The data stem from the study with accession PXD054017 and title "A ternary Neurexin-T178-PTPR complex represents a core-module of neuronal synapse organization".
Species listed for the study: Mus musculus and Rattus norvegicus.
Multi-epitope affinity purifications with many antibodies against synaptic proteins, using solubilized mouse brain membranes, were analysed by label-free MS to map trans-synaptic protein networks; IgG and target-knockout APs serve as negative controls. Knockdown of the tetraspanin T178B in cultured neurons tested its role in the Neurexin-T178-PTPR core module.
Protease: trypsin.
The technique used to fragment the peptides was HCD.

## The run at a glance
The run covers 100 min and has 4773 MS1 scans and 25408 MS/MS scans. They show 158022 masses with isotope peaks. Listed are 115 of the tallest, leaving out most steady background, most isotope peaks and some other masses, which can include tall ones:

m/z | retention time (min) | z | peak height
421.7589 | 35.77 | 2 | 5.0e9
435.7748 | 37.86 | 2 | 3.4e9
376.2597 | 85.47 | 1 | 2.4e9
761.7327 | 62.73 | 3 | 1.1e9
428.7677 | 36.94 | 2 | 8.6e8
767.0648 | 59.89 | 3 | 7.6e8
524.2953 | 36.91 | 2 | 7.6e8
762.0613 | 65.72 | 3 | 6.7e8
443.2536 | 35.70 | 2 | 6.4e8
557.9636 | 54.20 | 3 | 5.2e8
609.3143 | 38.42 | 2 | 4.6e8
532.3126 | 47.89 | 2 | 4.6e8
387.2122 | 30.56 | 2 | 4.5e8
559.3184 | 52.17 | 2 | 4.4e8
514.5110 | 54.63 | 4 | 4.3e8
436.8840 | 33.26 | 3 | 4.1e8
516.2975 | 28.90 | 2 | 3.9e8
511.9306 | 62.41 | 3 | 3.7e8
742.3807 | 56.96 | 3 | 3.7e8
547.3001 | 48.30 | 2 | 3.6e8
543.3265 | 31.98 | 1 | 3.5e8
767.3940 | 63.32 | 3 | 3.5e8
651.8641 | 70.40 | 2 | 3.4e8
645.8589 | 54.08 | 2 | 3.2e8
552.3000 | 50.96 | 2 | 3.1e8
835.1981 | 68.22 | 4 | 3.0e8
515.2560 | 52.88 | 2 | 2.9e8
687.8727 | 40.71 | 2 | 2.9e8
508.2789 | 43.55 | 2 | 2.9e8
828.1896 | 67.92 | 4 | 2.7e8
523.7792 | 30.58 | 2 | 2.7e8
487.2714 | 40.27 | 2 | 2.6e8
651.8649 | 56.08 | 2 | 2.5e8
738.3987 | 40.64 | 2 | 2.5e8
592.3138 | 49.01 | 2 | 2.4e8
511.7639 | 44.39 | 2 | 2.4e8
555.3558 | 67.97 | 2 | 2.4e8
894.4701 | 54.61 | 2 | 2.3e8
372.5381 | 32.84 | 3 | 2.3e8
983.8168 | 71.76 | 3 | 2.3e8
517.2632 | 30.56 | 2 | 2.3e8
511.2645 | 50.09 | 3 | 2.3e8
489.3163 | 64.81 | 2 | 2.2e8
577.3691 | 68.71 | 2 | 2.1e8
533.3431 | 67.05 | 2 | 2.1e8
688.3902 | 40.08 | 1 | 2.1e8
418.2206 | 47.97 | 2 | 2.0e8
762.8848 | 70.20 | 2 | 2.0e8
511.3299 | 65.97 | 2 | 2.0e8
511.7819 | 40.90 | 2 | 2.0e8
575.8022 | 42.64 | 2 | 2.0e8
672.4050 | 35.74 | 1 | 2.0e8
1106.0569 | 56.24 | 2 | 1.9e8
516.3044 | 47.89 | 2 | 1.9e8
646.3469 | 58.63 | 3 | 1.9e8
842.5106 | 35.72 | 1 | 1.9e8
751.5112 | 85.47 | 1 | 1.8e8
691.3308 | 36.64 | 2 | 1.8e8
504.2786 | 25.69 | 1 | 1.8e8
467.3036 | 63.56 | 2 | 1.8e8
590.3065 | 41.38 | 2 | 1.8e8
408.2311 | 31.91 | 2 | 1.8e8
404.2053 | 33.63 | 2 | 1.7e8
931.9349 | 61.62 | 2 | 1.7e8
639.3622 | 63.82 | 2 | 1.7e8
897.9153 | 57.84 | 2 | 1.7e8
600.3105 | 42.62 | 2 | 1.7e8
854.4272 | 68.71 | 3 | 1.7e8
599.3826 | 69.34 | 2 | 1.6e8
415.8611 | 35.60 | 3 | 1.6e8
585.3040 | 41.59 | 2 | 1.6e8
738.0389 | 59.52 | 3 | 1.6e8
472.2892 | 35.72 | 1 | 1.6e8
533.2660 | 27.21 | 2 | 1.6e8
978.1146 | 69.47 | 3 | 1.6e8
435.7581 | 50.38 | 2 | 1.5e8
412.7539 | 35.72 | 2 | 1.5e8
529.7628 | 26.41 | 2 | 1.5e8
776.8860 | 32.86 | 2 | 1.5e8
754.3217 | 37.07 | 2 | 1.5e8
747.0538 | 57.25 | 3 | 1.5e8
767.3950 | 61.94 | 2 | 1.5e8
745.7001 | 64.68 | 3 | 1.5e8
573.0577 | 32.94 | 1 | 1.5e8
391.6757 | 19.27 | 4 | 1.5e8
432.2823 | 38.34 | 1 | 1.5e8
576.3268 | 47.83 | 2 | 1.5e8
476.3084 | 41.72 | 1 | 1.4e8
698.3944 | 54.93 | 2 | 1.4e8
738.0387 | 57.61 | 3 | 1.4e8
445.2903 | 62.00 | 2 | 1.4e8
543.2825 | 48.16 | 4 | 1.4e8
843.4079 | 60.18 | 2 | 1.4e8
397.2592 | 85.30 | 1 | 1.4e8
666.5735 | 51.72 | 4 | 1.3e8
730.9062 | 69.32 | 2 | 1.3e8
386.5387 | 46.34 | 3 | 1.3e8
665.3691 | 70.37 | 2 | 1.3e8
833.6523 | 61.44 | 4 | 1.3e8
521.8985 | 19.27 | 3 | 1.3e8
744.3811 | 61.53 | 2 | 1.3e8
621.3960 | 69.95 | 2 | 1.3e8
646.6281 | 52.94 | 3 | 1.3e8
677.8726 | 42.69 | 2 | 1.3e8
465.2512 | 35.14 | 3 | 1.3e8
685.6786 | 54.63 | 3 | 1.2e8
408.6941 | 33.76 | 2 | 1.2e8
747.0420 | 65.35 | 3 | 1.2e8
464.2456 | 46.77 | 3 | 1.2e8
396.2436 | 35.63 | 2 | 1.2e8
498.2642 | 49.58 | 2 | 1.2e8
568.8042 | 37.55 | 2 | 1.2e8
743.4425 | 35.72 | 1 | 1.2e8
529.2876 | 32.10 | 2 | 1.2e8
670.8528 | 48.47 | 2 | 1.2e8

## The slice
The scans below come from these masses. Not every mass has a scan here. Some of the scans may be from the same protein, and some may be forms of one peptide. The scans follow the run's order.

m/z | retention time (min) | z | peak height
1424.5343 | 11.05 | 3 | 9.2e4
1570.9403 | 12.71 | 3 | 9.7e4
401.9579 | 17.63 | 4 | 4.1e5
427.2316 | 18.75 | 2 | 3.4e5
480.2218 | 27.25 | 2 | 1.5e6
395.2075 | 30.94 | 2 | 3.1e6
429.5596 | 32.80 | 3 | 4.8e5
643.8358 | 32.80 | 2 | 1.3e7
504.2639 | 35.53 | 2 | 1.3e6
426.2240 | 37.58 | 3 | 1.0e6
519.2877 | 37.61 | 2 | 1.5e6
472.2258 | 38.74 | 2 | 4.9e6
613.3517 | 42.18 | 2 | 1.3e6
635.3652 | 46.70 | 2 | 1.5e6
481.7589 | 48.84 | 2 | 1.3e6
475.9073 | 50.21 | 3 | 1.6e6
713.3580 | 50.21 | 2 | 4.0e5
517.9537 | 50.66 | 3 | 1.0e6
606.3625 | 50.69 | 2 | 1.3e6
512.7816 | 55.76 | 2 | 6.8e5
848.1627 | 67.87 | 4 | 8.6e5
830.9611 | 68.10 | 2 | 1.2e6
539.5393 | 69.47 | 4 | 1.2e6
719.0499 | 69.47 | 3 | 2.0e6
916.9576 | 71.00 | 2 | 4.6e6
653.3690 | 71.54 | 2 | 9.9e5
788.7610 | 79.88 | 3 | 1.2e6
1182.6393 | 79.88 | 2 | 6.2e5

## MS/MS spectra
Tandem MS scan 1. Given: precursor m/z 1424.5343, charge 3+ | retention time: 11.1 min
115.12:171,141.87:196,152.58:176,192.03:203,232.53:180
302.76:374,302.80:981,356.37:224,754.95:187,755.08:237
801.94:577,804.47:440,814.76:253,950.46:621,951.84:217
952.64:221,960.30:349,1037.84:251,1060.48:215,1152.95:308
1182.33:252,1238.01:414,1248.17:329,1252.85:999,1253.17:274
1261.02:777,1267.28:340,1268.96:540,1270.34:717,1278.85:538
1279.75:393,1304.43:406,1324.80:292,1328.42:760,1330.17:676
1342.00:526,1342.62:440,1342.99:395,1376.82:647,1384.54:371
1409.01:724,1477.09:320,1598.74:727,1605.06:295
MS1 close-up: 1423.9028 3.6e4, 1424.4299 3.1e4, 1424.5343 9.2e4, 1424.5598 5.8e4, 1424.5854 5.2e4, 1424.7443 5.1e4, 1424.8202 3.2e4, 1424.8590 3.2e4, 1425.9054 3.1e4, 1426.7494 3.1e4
Annotation: none
Peptide candidates: none found

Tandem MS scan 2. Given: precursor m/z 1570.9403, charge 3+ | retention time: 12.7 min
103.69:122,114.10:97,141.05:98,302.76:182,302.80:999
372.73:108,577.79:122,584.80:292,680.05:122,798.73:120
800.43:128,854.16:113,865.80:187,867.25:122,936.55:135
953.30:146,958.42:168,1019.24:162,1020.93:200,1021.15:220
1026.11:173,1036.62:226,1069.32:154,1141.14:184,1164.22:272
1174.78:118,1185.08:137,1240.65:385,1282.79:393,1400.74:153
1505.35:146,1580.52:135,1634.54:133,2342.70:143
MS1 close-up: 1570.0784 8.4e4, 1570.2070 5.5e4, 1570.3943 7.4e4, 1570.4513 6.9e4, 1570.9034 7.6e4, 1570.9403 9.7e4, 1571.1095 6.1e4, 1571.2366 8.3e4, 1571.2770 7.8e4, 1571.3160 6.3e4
Annotation: none
Peptide candidates: unassigned

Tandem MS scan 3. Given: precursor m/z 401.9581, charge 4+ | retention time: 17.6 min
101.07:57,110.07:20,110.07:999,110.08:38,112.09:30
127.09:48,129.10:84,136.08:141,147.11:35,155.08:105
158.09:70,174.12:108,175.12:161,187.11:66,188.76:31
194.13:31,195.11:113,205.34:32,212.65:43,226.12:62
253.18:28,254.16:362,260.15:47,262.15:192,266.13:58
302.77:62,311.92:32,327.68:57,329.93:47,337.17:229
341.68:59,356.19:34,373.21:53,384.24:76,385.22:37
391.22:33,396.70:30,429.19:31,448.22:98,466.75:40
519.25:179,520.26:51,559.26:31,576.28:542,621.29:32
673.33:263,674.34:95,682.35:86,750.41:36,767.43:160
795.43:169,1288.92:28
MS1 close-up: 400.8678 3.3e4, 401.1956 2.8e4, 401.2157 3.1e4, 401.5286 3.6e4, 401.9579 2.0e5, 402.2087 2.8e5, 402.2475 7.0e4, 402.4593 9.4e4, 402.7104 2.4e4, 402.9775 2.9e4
Annotation: 175.12 = y1 +R, 262.15 = y2 +S, 448.22 = y4 +GE, 519.25 = y5 +A, 576.28 = y6 +G, 673.33 = y7 +P, 337.17 = y7(2+), 254.16 = b2 +RP, 391.22 = b3 +H, 260.15 = b4(2+) +Q, 682.35 = b5 +Y, 341.68 = b5(2+), 795.43 = b6 +L, 466.75 = b7(2+) +H, 158.09 = y1-NH3, 396.70 = y8-H2O(2+), 373.21 = b3-H2O, 187.11 = b3-H2O(2+), 767.43 = a6, 127.09 = internal PG-CO, 155.08 = internal PG, 226.12 = internal PGA, 266.13 = internal HQ, 429.19 = internal HQY, 101.07 = imm. Q, 110.07 = imm. H, 112.09 = imm. R-NH3, 136.08 = imm. Y
Peptide candidates:
* RPHQYLHPGAGESR	99%
Source protein: SLIT and NTRK-like protein 5 (Slitrk5, Q810B7, Mus musculus)

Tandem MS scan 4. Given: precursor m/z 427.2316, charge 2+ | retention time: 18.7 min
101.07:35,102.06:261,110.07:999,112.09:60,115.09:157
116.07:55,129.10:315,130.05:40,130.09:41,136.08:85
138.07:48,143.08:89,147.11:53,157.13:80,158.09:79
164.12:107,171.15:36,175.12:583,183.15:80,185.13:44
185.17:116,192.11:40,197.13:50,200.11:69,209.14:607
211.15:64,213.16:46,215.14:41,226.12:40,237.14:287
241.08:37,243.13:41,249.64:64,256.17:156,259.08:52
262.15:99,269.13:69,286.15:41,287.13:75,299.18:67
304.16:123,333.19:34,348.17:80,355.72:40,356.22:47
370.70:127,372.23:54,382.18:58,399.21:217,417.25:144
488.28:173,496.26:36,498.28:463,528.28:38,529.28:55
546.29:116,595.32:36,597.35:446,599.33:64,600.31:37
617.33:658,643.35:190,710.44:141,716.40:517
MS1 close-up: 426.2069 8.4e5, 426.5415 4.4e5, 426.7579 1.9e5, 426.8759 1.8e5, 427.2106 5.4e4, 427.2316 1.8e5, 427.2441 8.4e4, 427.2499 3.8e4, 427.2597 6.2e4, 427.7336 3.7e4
Annotation: 175.12 = y1 +R, 304.16 = y2 +E, 417.25 = y3 +L, 488.28 = y4 +A, 617.33 = y5 +E, 716.40 = y6 +V, 237.14 = b2 +HV, 158.09 = y1-NH3, 286.15 = y2-H2O, 287.13 = y2-NH3, 348.17 = b3-H2O, 209.14 = a2, 157.13 = internal AL-CO, 185.13 = internal AL, 215.14 = internal LE-CO, 243.13 = internal LE, 102.06 = imm. E, 110.07 = imm. H, 112.09 = imm. R-NH3
Peptide candidates:
* HVEALER	98%
Source protein: Pentatricopeptide repeat-containing protein 1, mitochondrial (Ptcd1, A2VD13, Rattus norvegicus) (or a close relative)
Likely also present: AAIVVHSR/2 at m/z 426.76, with 143.08 = b2, 256.17 = b3, 262.15 = y2, 399.21 = y3, 498.28 = y4, 597.35 = y5, 710.44 = y6

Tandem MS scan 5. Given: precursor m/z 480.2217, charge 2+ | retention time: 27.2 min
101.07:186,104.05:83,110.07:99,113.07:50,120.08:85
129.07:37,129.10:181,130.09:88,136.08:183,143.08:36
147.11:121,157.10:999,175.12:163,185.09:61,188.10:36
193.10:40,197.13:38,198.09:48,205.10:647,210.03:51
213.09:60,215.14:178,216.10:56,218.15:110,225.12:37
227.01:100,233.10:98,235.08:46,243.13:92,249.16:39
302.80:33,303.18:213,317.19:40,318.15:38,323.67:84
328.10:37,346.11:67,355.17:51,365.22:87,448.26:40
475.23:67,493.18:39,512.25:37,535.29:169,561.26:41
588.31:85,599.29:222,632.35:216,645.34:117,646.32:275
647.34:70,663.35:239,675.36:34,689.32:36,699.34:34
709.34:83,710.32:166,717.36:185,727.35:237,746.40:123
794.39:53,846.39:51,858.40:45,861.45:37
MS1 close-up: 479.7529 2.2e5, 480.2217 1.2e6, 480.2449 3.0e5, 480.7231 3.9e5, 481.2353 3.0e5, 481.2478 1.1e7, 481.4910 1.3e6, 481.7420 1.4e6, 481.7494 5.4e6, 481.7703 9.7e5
Annotation: 147.11 = y1 +K, 218.15 = y2 +A, 365.22 = y3 +F, 512.25 = y4 +M[+15.9949], 599.29 = y5 +S, 727.35 = y6 +Q, 858.40 = y7 +M, 233.10 = b2 +TM, 129.10 = y1-H2O, 130.09 = y1-NH3, 448.26 = y4-CH4SO, 535.29 = y5-CH4SO, 663.35 = y6-CH4SO, 709.34 = y6-H2O, 710.32 = y6-NH3, 355.17 = y6-H2O(2+), 794.39 = y7-CH4SO, 205.10 = a2, 101.07 = imm. Q, 104.05 = imm. M, 120.08 = imm. F
Peptide candidates:
* TMQSM[+15.9949]FAK	99%
Source protein: Receptor-type tyrosine-protein phosphatase delta (Ptprd, B9EJA3, Mus musculus)

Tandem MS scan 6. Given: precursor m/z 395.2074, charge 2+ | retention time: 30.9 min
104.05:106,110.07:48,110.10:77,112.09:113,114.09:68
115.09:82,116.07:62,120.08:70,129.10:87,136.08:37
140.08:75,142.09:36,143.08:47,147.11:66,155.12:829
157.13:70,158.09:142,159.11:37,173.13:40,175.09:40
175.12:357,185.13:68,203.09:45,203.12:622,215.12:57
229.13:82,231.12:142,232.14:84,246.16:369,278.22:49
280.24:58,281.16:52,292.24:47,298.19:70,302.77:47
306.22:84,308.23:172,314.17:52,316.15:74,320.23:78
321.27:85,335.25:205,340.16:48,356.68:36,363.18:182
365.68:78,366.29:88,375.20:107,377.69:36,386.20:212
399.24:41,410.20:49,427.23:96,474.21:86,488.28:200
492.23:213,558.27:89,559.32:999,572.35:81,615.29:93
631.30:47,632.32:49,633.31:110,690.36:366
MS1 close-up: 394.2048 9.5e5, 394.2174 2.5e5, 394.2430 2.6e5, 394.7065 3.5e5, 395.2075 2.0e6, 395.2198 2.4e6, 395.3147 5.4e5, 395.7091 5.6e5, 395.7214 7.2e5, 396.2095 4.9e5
Annotation: 175.12 = y1 +R, 246.16 = y2 +A, 375.20 = y3 +E, 488.28 = y4 +I, 158.09 = y1-NH3, 229.13 = y2-NH3, 386.20 = precursor-H2O(2+), 112.09 = imm. R-NH3
Peptide candidates:
* VDSIEAR	20%
* LSGHYGR	15%
* LS[-18.0106]FPMGR	10%

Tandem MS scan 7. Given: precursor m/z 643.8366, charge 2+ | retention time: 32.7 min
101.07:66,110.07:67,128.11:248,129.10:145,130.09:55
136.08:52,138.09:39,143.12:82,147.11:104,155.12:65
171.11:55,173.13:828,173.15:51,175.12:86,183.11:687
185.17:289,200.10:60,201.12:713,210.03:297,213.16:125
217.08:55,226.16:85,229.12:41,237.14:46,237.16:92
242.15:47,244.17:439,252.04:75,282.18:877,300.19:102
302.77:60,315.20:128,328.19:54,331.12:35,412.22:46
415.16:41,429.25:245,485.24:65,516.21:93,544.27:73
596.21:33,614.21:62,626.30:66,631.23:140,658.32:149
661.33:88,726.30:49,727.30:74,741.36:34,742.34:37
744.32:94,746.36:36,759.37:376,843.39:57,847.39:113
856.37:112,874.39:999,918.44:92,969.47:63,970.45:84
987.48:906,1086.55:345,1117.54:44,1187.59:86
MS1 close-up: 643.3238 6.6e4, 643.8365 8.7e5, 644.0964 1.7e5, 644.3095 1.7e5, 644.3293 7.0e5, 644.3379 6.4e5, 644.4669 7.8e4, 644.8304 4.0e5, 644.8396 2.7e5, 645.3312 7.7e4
Annotation: 147.11 = y1 +K, 244.17 = y2 +P, 315.20 = y3 +A, 429.25 = y4 +N, 544.27 = y5 +D, 658.32 = y6 +N, 759.37 = y7 +T, 874.39 = y8 +D, 987.48 = y9 +L, 1086.55 = y10 +V, 1187.59 = y11 +T, 201.12 = b2 +VT, 300.19 = b3 +V, 129.10 = y1-H2O, 130.09 = y1-NH3, 226.16 = y2-H2O, 412.22 = y4-NH3, 741.36 = y7-H2O, 742.34 = y7-NH3, 969.47 = y9-H2O, 970.45 = y9-NH3, 485.24 = y9-H2O(2+), 183.11 = b2-H2O, 282.18 = b3-H2O, 173.13 = a2, 185.17 = internal VL-CO, 213.16 = internal VL, 217.08 = internal DT, 229.12 = internal LD, 328.19 = internal VLD, 415.16 = internal NDNA
Peptide candidates:
* VTVLDTNDNAPK	99%
Source protein: Protocadherin 1 (Pcdh1, A0A8I5XVV3, Rattus norvegicus)
Likely also present: AVAQAWTQEQR/2 at m/z 644.33, with 171.11 = b2, 175.12 = y1, 242.15 = b3, 661.33 = y5, 918.44 = y7, 1117.54 = y9

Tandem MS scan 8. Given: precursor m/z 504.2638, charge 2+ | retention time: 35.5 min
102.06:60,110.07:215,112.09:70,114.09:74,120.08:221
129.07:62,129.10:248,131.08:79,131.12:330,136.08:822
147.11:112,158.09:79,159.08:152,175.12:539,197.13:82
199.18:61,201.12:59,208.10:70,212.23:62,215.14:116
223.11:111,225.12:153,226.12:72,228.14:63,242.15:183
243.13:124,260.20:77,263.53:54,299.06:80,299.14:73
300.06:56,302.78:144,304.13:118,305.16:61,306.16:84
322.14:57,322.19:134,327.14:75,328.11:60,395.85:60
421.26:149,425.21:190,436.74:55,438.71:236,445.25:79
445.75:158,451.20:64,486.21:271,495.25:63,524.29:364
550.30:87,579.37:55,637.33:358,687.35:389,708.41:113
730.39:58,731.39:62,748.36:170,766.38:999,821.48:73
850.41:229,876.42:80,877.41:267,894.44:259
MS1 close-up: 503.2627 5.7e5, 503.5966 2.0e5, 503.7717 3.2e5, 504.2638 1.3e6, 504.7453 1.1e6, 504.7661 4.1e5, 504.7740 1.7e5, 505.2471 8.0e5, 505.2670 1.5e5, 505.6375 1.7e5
Annotation: 175.12 = y1 +R, 322.19 = y2 +F, 421.26 = y3 +V, 550.30 = y4 +E, 637.33 = y5 +S, 766.38 = y6 +E, 894.44 = y7 +Q, 242.15 = b2 +IQ, 158.09 = y1-NH3, 305.16 = y2-NH3, 748.36 = y6-H2O, 876.42 = y7-H2O, 877.41 = y7-NH3, 438.71 = y7-H2O(2+), 225.12 = b2-NH3, 495.25 = precursor-H2O(2+), 102.06 = imm. E, 112.09 = imm. R-NH3, 120.08 = imm. F
Peptide candidates:
* IQESEVFR	99%
Source protein: Synaptojanin-1 (Synj1, Q8CHC4, Mus musculus)

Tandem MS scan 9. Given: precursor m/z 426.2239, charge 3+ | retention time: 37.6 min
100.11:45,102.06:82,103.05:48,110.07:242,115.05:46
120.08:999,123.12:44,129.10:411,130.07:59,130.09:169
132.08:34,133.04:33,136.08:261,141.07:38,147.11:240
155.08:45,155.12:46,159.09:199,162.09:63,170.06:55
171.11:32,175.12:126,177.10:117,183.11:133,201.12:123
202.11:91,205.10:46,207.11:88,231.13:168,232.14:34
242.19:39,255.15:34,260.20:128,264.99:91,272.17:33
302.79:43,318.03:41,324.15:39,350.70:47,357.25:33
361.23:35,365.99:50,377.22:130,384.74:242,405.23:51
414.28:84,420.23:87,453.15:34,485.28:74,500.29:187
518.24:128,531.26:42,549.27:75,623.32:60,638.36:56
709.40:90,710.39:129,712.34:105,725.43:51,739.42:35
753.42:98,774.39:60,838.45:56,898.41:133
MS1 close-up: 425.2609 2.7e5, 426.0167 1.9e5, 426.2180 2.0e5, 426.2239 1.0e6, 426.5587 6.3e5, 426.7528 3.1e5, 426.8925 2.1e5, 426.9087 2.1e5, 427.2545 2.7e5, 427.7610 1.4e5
Annotation: 147.11 = y1 +K, 260.20 = y2 +L, 420.23 = y3 +C[+57.0215], 549.27 = y4 +E, 712.34 = y5 +Y, 898.41 = y6 +W, 518.24 = y7(2+) +H, 242.19 = b2 +LK, 129.10 = y1-H2O, 130.09 = y1-NH3, 531.26 = y4-H2O, 361.23 = b3-H2O, 710.39 = b5-H2O, 453.15 = internal YEC[+57.0215], 102.06 = imm. E, 110.07 = imm. H, 133.04 = imm. C(cam), 136.08 = imm. Y, 159.09 = imm. W
Peptide candidates:
* LKHWYEC[+57.0215]LK	99%
Source protein: Rabphilin-3A (Rph3a, P47709, Rattus norvegicus)

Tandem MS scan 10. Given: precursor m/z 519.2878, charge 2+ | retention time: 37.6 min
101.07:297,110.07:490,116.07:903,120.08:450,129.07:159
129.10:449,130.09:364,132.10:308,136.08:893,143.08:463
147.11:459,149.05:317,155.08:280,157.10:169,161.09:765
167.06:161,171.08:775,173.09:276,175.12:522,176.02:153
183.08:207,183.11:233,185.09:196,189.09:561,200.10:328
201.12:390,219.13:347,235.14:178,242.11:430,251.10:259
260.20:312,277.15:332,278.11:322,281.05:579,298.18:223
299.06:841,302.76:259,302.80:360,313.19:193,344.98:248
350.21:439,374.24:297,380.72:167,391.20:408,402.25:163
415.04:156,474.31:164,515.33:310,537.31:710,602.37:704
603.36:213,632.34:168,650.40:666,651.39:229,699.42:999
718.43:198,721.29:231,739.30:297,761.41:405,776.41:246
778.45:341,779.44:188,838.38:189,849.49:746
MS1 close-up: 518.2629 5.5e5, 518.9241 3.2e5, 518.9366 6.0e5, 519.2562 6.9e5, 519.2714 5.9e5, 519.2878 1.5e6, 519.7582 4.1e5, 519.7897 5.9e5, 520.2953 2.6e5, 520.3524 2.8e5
Annotation: 147.11 = y1 +K, 260.20 = y2 +L, 374.24 = y3 +N, 537.31 = y4 +Y, 778.45 = y6 +QL, 849.49 = y7 +A, 189.09 = b2 +ST, 129.10 = y1-H2O, 130.09 = y1-NH3, 171.08 = b2-H2O, 242.11 = b3-H2O, 161.09 = a2, 313.19 = internal AQL, 391.20 = internal LYN, 101.07 = imm. Q, 136.08 = imm. Y
Peptide candidates:
* STAQLYNLK	99%
Source protein: Pentatricopeptide repeat-containing protein 1, mitochondrial (Ptcd1, A2VD13, Rattus norvegicus)
Likely also present: GTEHSGSTVPSILNR/3 at m/z 518.94, with 175.12 = y1, 402.25 = y3, 515.33 = y4, 602.37 = y5, 699.42 = y6

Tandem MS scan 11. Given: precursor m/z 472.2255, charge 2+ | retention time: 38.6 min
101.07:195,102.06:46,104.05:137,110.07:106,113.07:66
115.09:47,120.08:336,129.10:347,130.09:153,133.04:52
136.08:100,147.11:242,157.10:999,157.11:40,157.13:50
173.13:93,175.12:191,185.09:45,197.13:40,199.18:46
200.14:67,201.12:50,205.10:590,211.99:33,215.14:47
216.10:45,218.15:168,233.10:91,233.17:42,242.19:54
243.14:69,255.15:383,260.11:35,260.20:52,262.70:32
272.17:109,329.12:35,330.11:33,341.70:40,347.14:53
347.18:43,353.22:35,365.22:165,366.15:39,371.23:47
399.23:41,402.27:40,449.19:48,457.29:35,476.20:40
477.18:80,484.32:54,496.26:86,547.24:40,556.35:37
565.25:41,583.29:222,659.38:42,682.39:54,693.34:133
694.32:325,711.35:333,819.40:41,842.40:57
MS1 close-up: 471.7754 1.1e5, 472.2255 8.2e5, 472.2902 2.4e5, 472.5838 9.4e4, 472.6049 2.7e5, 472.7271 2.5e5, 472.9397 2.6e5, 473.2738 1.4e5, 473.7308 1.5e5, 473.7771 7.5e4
Relative to scan 5, this peptide measures about 15.99 Da lighter. Shared peaks include scan 5's b2, y1, y2 and y3. Shifted by that mass: scan 5's y4 to 496.26, y5 to 583.29, y6 to 711.35, y7 to 842.40.
Annotation: 147.11 = y1 +K, 218.15 = y2 +A, 365.22 = y3 +F, 496.26 = y4 +M, 583.29 = y5 +S, 711.35 = y6 +Q, 842.40 = y7 +M, 233.10 = b2 +TM, 129.10 = y1-H2O, 130.09 = y1-NH3, 200.14 = y2-H2O, 201.12 = y2-NH3, 693.34 = y6-H2O, 694.32 = y6-NH3, 347.18 = y6-H2O(2+), 205.10 = a2, 216.10 = internal QS, 260.11 = internal MQ, 347.14 = internal MQS, 366.15 = internal SMF, 101.07 = imm. Q, 104.05 = imm. M, 120.08 = imm. F
Peptide candidates:
* TMQSMFAK	99%
Source protein: Receptor-type tyrosine-protein phosphatase delta (Ptprd, B9EJA3, Mus musculus)

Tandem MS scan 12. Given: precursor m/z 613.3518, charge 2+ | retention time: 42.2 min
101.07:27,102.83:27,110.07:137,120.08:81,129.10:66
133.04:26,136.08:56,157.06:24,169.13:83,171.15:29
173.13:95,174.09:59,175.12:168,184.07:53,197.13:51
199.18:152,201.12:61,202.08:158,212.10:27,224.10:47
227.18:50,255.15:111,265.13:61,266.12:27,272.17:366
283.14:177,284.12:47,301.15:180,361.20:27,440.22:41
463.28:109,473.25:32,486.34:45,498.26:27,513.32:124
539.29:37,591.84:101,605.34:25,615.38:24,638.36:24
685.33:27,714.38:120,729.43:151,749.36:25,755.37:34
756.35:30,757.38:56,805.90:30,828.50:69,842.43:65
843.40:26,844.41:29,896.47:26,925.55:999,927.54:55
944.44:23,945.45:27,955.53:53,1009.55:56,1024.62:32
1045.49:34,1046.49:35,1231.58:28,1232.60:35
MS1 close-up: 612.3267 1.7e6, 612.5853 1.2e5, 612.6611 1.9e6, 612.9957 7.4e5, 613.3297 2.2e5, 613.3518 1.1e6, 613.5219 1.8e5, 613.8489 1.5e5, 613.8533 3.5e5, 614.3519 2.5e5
Annotation: 175.12 = y1 +R, 486.34 = y4 +VVI, 615.38 = y5 +E, 729.43 = y6 +N, 828.50 = y7 +V, 925.55 = y8 +P, 463.28 = y8(2+), 1024.62 = y9 +V, 202.08 = b2 +NS, 301.15 = b3 +V, 184.07 = b2-H2O, 283.14 = b3-H2O, 284.12 = b3-NH3, 174.09 = a2, 169.13 = internal VP-CO, 197.13 = internal VP, 440.22 = internal PVNE, 539.29 = internal PVNEV, 638.36 = internal PVNEVV
Peptide candidates:
* NSVPVNEVVIR	99%
Source protein: Pentatricopeptide repeat-containing protein 1, mitochondrial (Ptcd1, A2VD13, Rattus norvegicus)

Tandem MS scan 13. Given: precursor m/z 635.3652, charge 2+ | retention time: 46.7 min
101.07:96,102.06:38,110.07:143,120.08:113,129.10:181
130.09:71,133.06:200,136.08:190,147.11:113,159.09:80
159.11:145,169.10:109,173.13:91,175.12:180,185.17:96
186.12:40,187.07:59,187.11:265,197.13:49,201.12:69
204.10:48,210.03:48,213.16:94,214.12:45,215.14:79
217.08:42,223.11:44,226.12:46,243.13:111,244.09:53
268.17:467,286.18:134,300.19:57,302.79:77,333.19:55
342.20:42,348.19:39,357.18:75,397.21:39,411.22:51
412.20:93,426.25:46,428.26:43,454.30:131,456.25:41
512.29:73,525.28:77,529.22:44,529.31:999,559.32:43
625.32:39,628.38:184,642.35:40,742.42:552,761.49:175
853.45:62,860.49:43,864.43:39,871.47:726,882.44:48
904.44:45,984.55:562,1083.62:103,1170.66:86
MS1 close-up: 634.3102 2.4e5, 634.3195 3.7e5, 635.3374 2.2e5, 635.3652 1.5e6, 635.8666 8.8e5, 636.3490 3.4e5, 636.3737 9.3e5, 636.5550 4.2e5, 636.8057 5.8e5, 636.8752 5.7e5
Annotation: 175.12 = y1 +R, 333.19 = y3 +GT, 529.31 = y5 +PV, 628.38 = y6 +V, 742.42 = y7 +N, 871.47 = y8 +E, 984.55 = y9 +L, 1083.62 = y10 +V, 1170.66 = y11 +S, 187.11 = b2 +VS, 286.18 = b3 +V, 642.35 = b6 +LEN, 512.29 = y5-NH3, 853.45 = y8-H2O, 169.10 = b2-H2O, 268.17 = b3-H2O, 625.32 = b6-NH3, 159.11 = a2, 185.17 = internal VL-CO, 186.12 = internal NV-CO, 197.13 = internal VP, 213.16 = internal VL, 214.12 = internal NV, 215.14 = internal LE-CO, 243.13 = internal LE, 244.09 = internal EN, 300.19 = internal SVL, 342.20 = internal VLE, 357.18 = internal LEN, 456.25 = internal VLEN, 102.06 = imm. E
Peptide candidates:
* VSVLENVPVGTR	99%
Source protein: Protocadherin gamma A3 (Pcdhga3, Q91XY5, Mus musculus)

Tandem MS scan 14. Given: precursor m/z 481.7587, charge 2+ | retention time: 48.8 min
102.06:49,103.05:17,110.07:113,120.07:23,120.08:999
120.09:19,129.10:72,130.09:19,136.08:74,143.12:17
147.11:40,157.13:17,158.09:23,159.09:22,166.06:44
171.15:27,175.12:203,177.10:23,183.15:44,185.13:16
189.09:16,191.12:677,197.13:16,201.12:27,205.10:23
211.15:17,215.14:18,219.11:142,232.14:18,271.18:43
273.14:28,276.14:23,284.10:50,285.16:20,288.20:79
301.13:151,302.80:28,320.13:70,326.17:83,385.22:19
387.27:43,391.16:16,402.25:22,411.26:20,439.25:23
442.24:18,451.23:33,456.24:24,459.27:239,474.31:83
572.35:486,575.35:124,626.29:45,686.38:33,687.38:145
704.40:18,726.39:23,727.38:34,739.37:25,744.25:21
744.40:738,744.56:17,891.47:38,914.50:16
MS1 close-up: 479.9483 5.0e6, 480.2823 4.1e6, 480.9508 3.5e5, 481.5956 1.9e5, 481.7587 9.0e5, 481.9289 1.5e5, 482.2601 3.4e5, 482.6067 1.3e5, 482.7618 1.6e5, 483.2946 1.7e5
Annotation: 175.12 = y1 +R, 288.20 = y2 +L, 402.25 = y3 +N, 459.27 = y4 +G, 572.35 = y5 +L, 687.38 = y6 +D, 744.40 = y7 +G, 891.47 = y8 +F, 219.11 = b2 +AF, 276.14 = b3 +G, 391.16 = b4 +D, 158.09 = y1-NH3, 271.18 = y2-NH3, 385.22 = y3-NH3, 442.24 = y4-NH3, 726.39 = y7-H2O, 727.38 = y7-NH3, 191.12 = a2, 177.10 = internal FG-CO, 205.10 = internal FG, 285.16 = internal LGN, 320.13 = internal FGD, 120.08 = imm. F
Peptide candidates:
* AFGDLGNLR	99%
Source protein: SLIT and NTRK-like protein 5 (Slitrk5, Q810B7, Mus musculus)
Likely also present: YHPIDIETSVIR/3 at m/z 481.60, with 301.13 = b2, 387.27 = y3, 474.31 = y4, 575.35 = y5, 626.29 = b5, 704.40 = y6

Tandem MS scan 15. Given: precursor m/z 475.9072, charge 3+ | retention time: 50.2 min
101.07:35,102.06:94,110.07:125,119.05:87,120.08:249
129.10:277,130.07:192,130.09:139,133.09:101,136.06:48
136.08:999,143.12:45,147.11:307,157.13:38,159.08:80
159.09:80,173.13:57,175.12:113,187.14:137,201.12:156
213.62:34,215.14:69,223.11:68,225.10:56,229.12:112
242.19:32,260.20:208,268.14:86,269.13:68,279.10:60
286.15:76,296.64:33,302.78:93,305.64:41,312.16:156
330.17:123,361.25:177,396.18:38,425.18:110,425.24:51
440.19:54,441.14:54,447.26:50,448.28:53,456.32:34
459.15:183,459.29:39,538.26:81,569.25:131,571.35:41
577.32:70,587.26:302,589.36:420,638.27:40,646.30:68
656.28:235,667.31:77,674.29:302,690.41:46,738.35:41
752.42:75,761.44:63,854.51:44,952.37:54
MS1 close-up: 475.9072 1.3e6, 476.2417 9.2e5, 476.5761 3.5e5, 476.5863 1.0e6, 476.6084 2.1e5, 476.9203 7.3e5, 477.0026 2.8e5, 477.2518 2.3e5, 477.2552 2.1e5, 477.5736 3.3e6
Annotation: 147.11 = y1 +K, 260.20 = y2 +I, 361.25 = y3 +T, 589.36 = y5 +DL, 752.42 = y6 +Y, 286.15 = b2 +ER, 587.26 = b4 +WD, 674.29 = b5 +S, 952.37 = b7 +YD, 129.10 = y1-H2O, 130.09 = y1-NH3, 242.19 = y2-H2O, 456.32 = y4-H2O, 571.35 = y5-H2O, 268.14 = b2-H2O, 269.13 = b2-NH3, 569.25 = b4-H2O, 656.28 = b5-H2O, 102.06 = a1, 646.30 = a5, 187.14 = internal LT-CO, 201.12 = internal DL-CO, 215.14 = internal LT, 229.12 = internal DL, 279.10 = internal YD, 312.16 = internal DLT-H2O, 330.17 = internal DLT, 136.08 = imm. Y, 159.09 = imm. W
Peptide candidates:
* ERWDSYDLTIK	99%
Source protein: Protocadherin 1 (Pcdh1, A0A8I5XVV3, Rattus norvegicus)
Likely also present: HSEALEALETSIK/3 at m/z 476.59, with 225.10 = b2, 425.18 = b4, 538.26 = b5, 577.32 = y5, 667.31 = b6, 690.41 = y6, 761.44 = y7

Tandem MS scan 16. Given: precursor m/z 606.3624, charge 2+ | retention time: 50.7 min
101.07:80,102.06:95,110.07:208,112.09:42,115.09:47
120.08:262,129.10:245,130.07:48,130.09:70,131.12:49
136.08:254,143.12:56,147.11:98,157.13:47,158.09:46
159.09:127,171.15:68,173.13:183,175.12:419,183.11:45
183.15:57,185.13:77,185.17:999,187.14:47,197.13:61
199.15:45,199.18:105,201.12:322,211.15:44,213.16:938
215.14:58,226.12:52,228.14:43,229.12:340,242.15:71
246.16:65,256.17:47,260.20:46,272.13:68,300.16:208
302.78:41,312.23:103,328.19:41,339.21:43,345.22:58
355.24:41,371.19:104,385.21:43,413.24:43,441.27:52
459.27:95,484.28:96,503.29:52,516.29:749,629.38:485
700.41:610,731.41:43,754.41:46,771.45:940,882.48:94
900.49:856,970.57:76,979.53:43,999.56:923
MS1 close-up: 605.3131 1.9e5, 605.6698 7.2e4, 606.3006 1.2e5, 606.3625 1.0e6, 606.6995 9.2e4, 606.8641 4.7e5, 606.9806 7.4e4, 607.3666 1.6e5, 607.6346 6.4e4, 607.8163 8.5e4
Annotation: 175.12 = y1 +R, 246.16 = y2 +A, 345.22 = y3 +V, 459.27 = y4 +N, 516.29 = y5 +G, 629.38 = y6 +L, 700.41 = y7 +A, 771.45 = y8 +A, 900.49 = y9 +E, 999.56 = y10 +V, 213.16 = b2 +LV, 312.23 = b3 +V, 441.27 = b4 +E, 158.09 = y1-NH3, 882.48 = y9-H2O, 185.17 = a2, 157.13 = internal AL-CO, 171.15 = internal VV-CO, 185.13 = internal AL, 199.15 = internal VV, 201.12 = internal VE-CO, 229.12 = internal VE, 242.15 = internal ALG, 256.17 = internal AAL, 272.13 = internal EAA, 300.16 = internal VEA, 328.19 = internal VVE, 371.19 = internal VEAA, 385.21 = internal EAAL, 102.06 = imm. E, 112.09 = imm. R-NH3
Peptide candidates:
* LVVEAALGNVAR	99%
Source protein: E3 ubiquitin-protein ligase MIB2 (Mib2, Q8R516, Mus musculus)

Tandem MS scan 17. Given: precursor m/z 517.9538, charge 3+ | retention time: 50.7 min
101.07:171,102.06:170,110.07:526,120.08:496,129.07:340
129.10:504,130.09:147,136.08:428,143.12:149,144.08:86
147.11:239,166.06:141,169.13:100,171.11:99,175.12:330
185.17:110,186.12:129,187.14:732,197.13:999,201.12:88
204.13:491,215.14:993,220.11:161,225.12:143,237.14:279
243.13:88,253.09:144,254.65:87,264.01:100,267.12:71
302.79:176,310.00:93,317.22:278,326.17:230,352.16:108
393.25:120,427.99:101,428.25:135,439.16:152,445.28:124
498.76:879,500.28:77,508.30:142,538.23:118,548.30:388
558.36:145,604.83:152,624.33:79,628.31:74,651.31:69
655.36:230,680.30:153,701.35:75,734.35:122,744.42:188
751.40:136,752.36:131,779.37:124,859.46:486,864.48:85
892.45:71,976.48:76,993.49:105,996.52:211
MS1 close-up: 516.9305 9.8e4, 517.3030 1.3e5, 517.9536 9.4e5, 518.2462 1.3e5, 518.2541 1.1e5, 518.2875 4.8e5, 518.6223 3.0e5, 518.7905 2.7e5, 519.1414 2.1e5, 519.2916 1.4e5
Annotation: 147.11 = y1 +K, 204.13 = y2 +G, 317.22 = y3 +I, 445.28 = y4 +Q, 558.36 = y5 +L, 744.42 = y7 +AD, 859.46 = y8 +D, 996.52 = y9 +H, 498.76 = y9(2+), 548.30 = y10(2+) +V, 604.83 = y11(2+) +I, 655.36 = y12(2+) +T, 243.13 = b2 +EI, 129.10 = y1-H2O, 130.09 = y1-NH3, 186.12 = y2-H2O, 428.25 = y4-NH3, 225.12 = b2-H2O, 326.17 = b3-H2O, 976.48 = b9-H2O, 102.06 = a1, 215.14 = a2, 143.12 = internal IG-CO, 171.11 = internal IG, 237.14 = internal VH, 253.09 = internal HD, 352.16 = internal VHD, 439.16 = internal HDAD, 101.07 = imm. Q, 110.07 = imm. H
Peptide candidates:
* EITIVHDADLQIGK	99%
Source protein: Immunoglobulin-like domain-containing receptor 2 (Ildr2, B5TVM2, Mus musculus)

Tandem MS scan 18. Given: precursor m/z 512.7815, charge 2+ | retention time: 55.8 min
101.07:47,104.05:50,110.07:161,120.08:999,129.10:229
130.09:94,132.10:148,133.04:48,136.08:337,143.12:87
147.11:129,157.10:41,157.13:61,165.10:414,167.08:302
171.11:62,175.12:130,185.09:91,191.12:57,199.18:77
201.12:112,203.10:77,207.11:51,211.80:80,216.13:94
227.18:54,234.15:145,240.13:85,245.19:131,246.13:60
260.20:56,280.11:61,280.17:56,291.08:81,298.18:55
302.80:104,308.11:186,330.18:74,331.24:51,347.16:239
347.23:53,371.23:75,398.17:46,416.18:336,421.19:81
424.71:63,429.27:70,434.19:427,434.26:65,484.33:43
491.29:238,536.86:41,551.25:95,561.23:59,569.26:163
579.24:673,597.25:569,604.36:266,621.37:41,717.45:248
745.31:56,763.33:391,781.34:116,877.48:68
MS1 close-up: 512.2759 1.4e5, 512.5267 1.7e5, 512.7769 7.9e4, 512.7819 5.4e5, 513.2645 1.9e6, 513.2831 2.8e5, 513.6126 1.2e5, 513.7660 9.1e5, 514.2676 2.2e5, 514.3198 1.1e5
Annotation: 147.11 = y1 +K, 234.15 = y2 +S, 347.23 = y3 +L, 434.26 = y4 +S, 491.29 = y5 +G, 604.36 = y6 +I, 717.45 = y7 +L, 877.48 = y8 +C[+57.0215], 308.11 = b2 +FC[+57.0215], 421.19 = b3 +L, 129.10 = y1-H2O, 130.09 = y1-NH3, 216.13 = y2-H2O, 280.11 = a2, 371.23 = internal LIGS, 120.08 = imm. F, 133.04 = imm. C(cam)
Peptide candidates:
* FC[+57.0215]LIGSLSK	99%
Source protein: Neuropilin and tolloid-like protein 1 (Neto1, Q8R4I7, Mus musculus)

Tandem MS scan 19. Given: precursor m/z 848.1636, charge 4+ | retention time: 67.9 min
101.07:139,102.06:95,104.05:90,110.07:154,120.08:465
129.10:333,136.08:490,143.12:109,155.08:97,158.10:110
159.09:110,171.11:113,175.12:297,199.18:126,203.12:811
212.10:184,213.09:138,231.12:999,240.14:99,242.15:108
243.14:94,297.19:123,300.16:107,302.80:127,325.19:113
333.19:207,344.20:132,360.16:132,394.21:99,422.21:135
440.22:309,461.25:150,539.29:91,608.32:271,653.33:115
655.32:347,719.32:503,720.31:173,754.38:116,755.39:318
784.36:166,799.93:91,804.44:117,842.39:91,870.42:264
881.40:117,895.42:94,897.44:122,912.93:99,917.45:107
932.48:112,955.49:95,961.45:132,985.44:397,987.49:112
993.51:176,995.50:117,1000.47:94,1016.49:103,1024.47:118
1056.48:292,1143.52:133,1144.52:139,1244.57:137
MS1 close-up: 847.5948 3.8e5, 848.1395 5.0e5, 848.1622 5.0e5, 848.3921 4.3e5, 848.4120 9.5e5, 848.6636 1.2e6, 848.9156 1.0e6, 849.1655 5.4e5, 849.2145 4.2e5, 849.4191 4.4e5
Annotation: 175.12 = y1 +R, 333.19 = y3 +GT, 461.25 = y4 +Q, 608.32 = y5 +F, 755.39 = y6 +F, 870.42 = y7 +D, 985.44 = y8 +D, 1056.48 = y9 +A, 1143.52 = y10 +S, 1244.57 = y11 +T, 231.12 = b2 +MV, 344.20 = b3 +I, 203.12 = a2, 143.12 = internal GI-CO, 155.08 = internal PG, 171.11 = internal GI, 212.10 = internal PGG, 242.15 = internal LQ, 325.19 = internal IPGG, 440.22 = internal PGGID, 539.29 = internal PGGIDV, 101.07 = imm. Q, 104.05 = imm. M, 120.08 = imm. F, 136.08 = imm. Y, 1144.52 = y10 iso1
Peptide candidates:
* MVIPGGIDVNTYLQKPSQGM[+15.9949]TSADDFFQGTR	90%
Source protein: Dihydropyrimidinase-related protein 1 (Crmp1, Q62950, Rattus norvegicus)

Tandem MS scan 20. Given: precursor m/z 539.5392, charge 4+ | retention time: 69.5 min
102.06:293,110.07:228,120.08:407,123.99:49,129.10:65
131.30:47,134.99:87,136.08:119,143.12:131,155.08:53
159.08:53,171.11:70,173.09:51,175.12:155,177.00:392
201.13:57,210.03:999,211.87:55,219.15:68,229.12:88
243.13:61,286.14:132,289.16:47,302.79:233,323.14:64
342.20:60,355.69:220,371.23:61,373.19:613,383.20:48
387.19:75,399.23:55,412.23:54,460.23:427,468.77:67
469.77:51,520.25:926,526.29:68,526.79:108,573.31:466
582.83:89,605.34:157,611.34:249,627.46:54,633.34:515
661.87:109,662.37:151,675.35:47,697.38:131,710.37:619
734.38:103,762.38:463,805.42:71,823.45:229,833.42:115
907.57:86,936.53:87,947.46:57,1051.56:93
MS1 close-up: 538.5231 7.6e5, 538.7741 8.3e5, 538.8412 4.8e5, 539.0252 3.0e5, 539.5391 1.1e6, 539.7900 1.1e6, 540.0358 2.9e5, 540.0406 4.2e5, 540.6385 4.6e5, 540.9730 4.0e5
Annotation: 175.12 = y1 +R, 289.16 = y2 +N, 460.23 = y4 +GN, 573.31 = y5 +L, 710.37 = y6 +H, 355.69 = y6(2+), 823.45 = y7 +L, 412.23 = y7(2+), 936.53 = y8 +L, 468.77 = y8(2+), 1051.56 = y9 +D, 526.29 = y9(2+), 582.83 = y10(2+) +L, 611.34 = y11(2+) +G, 661.87 = y12(2+) +T, 697.38 = y13(2+) +A, 373.19 = b3 +RTD, 520.25 = b4 +F, 633.34 = b5 +L, 762.38 = b6 +E, 833.42 = b7 +A, 605.34 = a5, 734.38 = a6, 143.12 = internal GL-CO, 155.08 = internal AT-H2O, 159.08 = internal TG, 171.11 = internal GL, 173.09 = internal AT, 201.13 = internal LD-CO, 229.12 = internal LD, 243.13 = internal LE, 286.14 = internal GLD, 387.19 = internal TGLD, 399.23 = internal GLDL, 102.06 = imm. E, 110.07 = imm. H, 120.08 = imm. F, 662.37 = y12(2+) iso1
Peptide candidates:
* RTDFLEATGLDLLHLGNNR	99%
Source protein: SLIT and NTRK-like protein 5 (Slitrk5, Q810B7, Mus musculus)

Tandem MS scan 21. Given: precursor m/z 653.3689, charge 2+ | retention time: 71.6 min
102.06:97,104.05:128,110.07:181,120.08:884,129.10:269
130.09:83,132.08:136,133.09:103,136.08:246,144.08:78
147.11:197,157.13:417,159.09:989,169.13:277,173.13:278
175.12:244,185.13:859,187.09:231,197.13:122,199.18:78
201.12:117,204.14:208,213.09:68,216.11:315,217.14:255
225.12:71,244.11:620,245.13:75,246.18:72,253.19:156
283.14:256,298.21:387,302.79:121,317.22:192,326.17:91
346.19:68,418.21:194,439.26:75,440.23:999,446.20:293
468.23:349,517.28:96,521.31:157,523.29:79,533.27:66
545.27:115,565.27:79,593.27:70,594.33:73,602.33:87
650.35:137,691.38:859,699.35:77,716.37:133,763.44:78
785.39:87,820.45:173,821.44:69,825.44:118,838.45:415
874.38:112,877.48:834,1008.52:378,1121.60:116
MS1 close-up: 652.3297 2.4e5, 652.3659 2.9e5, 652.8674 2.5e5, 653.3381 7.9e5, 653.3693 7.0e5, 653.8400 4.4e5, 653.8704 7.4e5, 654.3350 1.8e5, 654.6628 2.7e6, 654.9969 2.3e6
Annotation: 147.11 = y1 +K, 204.14 = y2 +G, 317.22 = y3 +L, 521.31 = y5 +GF, 650.35 = y6 +E, 763.44 = y7 +L, 820.45 = y8 +G, 877.48 = y9 +G, 1008.52 = y10 +M, 1121.60 = y11 +L, 185.13 = b2 +LA, 298.21 = b3 +L, 129.10 = y1-H2O, 130.09 = y1-NH3, 157.13 = a2, 102.06 = imm. E, 104.05 = imm. M, 120.08 = imm. F
Peptide candidates:
* LALMGGLEGFLGK	99%
Source protein: Pentatricopeptide repeat-containing protein 1, mitochondrial (Ptcd1, A2VD13, Rattus norvegicus)

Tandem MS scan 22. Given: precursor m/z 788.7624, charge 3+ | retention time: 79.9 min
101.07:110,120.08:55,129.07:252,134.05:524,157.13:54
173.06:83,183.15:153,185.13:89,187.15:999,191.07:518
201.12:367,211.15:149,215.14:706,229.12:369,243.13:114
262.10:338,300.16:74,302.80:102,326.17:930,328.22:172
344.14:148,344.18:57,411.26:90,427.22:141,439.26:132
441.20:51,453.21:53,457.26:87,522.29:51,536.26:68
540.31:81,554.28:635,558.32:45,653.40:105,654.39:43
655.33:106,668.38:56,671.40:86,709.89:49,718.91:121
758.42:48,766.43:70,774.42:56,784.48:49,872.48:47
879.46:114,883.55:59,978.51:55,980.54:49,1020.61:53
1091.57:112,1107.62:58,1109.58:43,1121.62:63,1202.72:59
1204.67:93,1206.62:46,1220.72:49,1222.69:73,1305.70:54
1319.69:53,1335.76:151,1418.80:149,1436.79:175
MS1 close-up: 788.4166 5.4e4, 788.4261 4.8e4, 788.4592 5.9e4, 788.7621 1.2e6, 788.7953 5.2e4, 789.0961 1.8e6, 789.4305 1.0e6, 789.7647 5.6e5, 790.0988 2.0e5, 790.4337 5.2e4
Annotation: 134.05 = y1 +D, 191.07 = y2 +G, 262.10 = y3 +A, 215.14 = b2 +TL, 328.22 = b3 +L, 457.26 = b4 +E, 558.32 = b5 +T, 671.40 = b6 +L, 784.48 = b7 +L, 883.55 = b8 +V, 1020.61 = b9 +H, 1107.62 = b10 +S, 1220.72 = b11 +L, 1335.76 = b12 +D, 668.38 = b12(2+), 1436.79 = b13 +T, 718.91 = b13(2+), 173.06 = y2-H2O, 439.26 = b4-H2O, 540.31 = b5-H2O, 653.40 = b6-H2O, 1202.72 = b11-H2O, 1418.80 = b13-H2O, 709.89 = b13-H2O(2+), 758.42 = b14-H2O(2+), 872.48 = b16-H2O(2+), 187.15 = a2, 101.07 = internal AG-CO, 129.07 = internal AG, 157.13 = internal IA-CO, 183.15 = internal PL-CO, 185.13 = internal IA, 201.12 = internal SL, 211.15 = internal PL, 229.12 = internal LD, 243.13 = internal LE, 300.16 = internal DIA, 326.17 = internal PLD, 344.14 = internal DID, 344.18 = internal LET, 427.22 = internal LDTP, 453.21 = internal HSLD, 554.28 = internal PLDID
Peptide candidates:
* TLLETLLVHSLDTPLDIDIAGD	99%
Source protein: Protocadherin 1 (Pcdh1, A0A8I5XVV3, Rattus norvegicus)

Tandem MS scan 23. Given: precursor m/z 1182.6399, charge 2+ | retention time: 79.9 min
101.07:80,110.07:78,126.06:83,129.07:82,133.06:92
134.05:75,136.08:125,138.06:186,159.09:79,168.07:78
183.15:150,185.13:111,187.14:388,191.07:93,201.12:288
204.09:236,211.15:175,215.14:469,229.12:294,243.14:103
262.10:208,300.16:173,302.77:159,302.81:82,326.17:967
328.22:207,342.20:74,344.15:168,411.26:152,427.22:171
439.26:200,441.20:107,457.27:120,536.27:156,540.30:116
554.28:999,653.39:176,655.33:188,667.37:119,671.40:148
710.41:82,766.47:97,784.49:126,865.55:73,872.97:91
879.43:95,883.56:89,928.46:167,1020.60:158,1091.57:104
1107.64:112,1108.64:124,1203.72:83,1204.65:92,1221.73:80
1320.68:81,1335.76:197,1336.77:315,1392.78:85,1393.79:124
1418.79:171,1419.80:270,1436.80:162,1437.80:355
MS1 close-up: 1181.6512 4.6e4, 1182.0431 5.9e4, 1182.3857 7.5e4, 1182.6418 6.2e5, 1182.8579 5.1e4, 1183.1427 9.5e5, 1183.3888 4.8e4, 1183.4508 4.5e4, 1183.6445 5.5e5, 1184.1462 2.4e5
The same neutral mass as scan 22, at another charge and at about the same time. Recurring here: that scan's b8, b9, b10, b12, b13, y1, y2 and y3.
Annotation: 134.05 = y1 +D, 191.07 = y2 +G, 262.10 = y3 +A, 928.46 = y9, 215.14 = b2 +TL, 328.22 = b3 +L, 457.27 = b4 +E, 671.40 = b6 +TL, 784.49 = b7 +L, 883.56 = b8 +V, 1020.60 = b9 +H, 1107.64 = b10 +S, 1335.76 = b12 +LD, 1436.80 = b13 +T, 439.26 = b4-H2O, 540.30 = b5-H2O, 653.39 = b6-H2O, 766.47 = b7-H2O, 865.55 = b8-H2O, 1418.79 = b13-H2O, 187.14 = a2, 300.16 = internal DIA, 326.17 = internal PLD, 342.20 = internal LDI, 344.15 = internal DID, 427.22 = internal LDTP, 554.28 = internal PLDID, 667.37 = internal PLDIDI, 110.07 = imm. H, 1108.64 = b10 iso1, 1419.80 = b13-H2O iso1
Peptide candidates:
* TLLETLLVHSLDTPLDIDIAGD	99%
Source protein: Protocadherin 1 (Pcdh1, A0A8I5XVV3, Rattus norvegicus)

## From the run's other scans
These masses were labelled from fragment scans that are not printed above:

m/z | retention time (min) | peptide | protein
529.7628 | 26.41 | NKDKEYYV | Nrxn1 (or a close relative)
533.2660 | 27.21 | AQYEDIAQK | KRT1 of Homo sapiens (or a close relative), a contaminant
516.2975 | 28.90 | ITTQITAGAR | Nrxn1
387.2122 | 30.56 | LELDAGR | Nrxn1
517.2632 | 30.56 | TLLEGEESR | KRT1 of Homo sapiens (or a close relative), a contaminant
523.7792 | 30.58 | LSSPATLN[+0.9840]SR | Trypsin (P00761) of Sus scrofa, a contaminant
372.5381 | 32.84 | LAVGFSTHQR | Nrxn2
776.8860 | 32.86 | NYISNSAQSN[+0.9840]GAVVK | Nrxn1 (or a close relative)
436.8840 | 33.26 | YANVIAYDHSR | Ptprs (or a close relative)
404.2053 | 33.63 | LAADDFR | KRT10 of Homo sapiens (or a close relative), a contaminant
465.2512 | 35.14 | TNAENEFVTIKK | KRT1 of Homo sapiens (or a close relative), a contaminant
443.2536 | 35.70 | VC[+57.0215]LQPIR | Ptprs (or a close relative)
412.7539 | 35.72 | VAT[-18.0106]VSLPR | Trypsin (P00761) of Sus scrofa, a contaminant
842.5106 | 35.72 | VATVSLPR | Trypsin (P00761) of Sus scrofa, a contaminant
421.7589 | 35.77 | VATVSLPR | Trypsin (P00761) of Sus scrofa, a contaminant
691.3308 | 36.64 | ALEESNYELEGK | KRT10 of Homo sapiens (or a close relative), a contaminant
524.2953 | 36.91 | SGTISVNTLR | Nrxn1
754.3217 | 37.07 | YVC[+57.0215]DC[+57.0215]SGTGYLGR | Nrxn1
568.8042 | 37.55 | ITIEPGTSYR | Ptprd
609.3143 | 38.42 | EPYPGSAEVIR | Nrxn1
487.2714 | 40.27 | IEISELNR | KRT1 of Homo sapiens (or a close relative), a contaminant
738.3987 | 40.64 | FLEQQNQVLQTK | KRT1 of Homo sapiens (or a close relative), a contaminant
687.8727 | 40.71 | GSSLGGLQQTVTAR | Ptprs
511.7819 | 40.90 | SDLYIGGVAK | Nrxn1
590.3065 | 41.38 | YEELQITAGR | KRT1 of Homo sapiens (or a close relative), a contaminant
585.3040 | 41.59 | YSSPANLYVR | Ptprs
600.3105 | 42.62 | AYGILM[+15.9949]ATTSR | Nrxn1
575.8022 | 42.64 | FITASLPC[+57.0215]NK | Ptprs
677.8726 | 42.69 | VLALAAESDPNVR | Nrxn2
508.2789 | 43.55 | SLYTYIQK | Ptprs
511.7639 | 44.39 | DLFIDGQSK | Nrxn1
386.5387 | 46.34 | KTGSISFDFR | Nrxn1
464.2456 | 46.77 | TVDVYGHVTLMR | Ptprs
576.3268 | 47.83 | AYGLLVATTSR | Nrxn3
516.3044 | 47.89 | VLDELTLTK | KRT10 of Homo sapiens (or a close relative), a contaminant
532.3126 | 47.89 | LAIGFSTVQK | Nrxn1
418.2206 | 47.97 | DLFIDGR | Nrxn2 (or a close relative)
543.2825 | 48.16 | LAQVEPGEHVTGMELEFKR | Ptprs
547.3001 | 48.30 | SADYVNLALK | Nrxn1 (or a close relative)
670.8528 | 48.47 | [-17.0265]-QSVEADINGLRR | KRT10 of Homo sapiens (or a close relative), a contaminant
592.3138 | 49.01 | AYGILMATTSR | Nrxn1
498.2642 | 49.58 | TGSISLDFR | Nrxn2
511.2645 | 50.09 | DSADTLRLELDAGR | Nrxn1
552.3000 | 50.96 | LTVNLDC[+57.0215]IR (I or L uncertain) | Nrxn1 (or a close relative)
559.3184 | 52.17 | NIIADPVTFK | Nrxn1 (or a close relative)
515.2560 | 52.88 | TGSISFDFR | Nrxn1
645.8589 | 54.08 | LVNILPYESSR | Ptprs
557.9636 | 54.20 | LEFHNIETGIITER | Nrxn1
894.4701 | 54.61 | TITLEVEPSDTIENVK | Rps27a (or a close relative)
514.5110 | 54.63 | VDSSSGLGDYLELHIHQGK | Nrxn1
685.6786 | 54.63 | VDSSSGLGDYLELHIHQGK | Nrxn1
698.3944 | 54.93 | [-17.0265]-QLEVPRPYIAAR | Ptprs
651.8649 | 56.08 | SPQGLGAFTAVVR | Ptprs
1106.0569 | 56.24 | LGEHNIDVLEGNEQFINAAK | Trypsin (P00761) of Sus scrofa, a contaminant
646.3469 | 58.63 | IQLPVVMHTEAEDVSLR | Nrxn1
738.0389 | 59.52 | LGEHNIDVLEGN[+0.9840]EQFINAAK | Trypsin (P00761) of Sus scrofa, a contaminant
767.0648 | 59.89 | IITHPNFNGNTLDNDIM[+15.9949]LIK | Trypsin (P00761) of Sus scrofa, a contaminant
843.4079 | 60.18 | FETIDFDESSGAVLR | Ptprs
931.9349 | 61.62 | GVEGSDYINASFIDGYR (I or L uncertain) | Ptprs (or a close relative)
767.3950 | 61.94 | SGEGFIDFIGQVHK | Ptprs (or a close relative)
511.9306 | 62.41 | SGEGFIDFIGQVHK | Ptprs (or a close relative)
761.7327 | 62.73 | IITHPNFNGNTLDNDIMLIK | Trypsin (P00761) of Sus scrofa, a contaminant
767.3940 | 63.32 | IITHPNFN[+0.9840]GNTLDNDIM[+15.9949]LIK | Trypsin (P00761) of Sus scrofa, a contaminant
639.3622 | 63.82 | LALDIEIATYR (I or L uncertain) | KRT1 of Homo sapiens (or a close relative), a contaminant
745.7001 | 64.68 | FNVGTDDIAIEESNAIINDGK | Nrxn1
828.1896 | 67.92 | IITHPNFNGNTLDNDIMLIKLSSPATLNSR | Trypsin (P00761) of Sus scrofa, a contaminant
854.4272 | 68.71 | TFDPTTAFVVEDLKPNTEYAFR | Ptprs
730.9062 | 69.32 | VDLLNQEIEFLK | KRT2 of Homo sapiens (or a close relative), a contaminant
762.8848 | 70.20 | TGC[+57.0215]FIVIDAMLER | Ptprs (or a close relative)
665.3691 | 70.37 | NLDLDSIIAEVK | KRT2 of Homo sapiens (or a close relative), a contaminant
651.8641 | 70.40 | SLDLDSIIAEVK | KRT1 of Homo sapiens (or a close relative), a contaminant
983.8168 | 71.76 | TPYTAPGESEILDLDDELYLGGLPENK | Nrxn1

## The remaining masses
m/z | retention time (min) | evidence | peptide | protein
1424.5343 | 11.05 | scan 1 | unlabelled | -
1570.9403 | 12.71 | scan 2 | unlabelled | -
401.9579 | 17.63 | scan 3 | RPHQYLHPGAGESR | Slitrk5
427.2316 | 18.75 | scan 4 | HVEALER | Ptcd1 (or a close relative)
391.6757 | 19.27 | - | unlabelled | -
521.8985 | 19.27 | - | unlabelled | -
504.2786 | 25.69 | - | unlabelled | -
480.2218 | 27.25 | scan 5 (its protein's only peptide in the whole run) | TMQSM[+15.9949]FAK | Ptprd (rests on one peptide)
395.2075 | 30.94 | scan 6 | VDSIEAR (only a guess) | -
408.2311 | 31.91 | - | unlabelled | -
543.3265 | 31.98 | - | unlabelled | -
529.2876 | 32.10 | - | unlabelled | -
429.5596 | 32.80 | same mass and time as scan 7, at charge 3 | VTVLDTNDNAPK | Pcdh1
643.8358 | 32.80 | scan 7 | VTVLDTNDNAPK | Pcdh1
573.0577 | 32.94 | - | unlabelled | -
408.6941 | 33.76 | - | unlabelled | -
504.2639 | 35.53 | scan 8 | IQESEVFR | Synj1
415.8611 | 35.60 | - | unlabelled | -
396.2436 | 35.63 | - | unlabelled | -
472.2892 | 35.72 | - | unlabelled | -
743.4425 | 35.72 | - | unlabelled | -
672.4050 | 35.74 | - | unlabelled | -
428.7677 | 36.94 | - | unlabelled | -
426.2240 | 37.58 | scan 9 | LKHWYEC[+57.0215]LK | Rph3a
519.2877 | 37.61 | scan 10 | STAQLYNLK | Ptcd1
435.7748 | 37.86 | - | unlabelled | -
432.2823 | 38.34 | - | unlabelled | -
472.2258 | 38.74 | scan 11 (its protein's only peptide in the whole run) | TMQSMFAK | Ptprd (rests on one peptide)
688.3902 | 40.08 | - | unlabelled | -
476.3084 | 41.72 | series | probably an ethoxylated polymer, in a series 44.026 Da apart in neutral mass | -
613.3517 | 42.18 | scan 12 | NSVPVNEVVIR | Ptcd1
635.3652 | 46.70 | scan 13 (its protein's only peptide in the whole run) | VSVLENVPVGTR | Pcdhga3 (rests on one peptide)
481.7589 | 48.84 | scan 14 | AFGDLGNLR | Slitrk5
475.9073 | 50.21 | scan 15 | ERWDSYDLTIK | Pcdh1
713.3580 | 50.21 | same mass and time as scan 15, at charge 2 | ERWDSYDLTIK | Pcdh1
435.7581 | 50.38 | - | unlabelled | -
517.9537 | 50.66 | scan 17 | EITIVHDADLQIGK | Ildr2
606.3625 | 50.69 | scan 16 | LVVEAALGNVAR | Mib2
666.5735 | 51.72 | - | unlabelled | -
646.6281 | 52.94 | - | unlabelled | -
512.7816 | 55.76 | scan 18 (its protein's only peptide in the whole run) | FC[+57.0215]LIGSLSK | Neto1 (rests on one peptide)
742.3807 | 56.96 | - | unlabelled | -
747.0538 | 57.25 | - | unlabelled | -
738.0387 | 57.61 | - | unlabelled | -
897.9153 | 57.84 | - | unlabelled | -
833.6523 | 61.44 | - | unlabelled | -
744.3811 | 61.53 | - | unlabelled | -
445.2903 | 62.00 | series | probably an ethoxylated polymer, in a series 44.026 Da apart in neutral mass | -
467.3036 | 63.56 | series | probably an ethoxylated polymer, in a series 44.026 Da apart in neutral mass | -
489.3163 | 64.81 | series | probably an ethoxylated polymer, in a series 44.026 Da apart in neutral mass | -
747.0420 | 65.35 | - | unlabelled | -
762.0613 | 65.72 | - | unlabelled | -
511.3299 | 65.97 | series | probably an ethoxylated polymer, in a series 44.026 Da apart in neutral mass | -
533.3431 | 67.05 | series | probably an ethoxylated polymer, in a series 44.026 Da apart in neutral mass | -
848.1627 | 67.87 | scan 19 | MVIPGGIDVNTYLQKPSQGM[+15.9949]TSADDFFQGTR | Crmp1
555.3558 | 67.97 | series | probably an ethoxylated polymer, in a series 44.026 Da apart in neutral mass | -
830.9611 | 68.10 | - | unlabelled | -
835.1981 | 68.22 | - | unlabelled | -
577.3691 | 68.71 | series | probably an ethoxylated polymer, in a series 44.026 Da apart in neutral mass | -
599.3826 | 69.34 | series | probably an ethoxylated polymer, in a series 44.026 Da apart in neutral mass | -
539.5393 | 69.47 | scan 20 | RTDFLEATGLDLLHLGNNR | Slitrk5
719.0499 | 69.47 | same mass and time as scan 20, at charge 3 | RTDFLEATGLDLLHLGNNR | Slitrk5
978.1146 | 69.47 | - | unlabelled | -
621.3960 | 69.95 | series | probably an ethoxylated polymer, in a series 44.026 Da apart in neutral mass | -
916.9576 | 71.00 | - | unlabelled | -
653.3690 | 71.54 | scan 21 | LALMGGLEGFLGK | Ptcd1
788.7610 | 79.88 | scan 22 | TLLETLLVHSLDTPLDIDIAGD | Pcdh1
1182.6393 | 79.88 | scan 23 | TLLETLLVHSLDTPLDIDIAGD | Pcdh1
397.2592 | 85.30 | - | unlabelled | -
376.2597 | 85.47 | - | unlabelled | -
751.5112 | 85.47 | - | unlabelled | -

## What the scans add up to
- Scans 3, 14 and 20: 3 peptides of SLIT and NTRK-like protein 5 (Slitrk5, Q810B7, Mus musculus). These scans cover residues 426-444, 452-460 and 896-909 of its 957 residues.
- Scans 4, 10, 12 and 21: 4 peptides of Pentatricopeptide repeat-containing protein 1, mitochondrial (Ptcd1, A2VD13, Rattus norvegicus). These scans cover residues 94-102, 368-374, 454-466 and 605-615 of its 686 residues. 1 of the peptides could also come from a close relative.
- Scans 7, 15, 22 and 23: 3 peptides of Protocadherin 1 (Pcdh1, A0A8I5XVV3, Rattus norvegicus). These scans cover residues 234-244, 261-272 and 813-834 of its 1231 residues.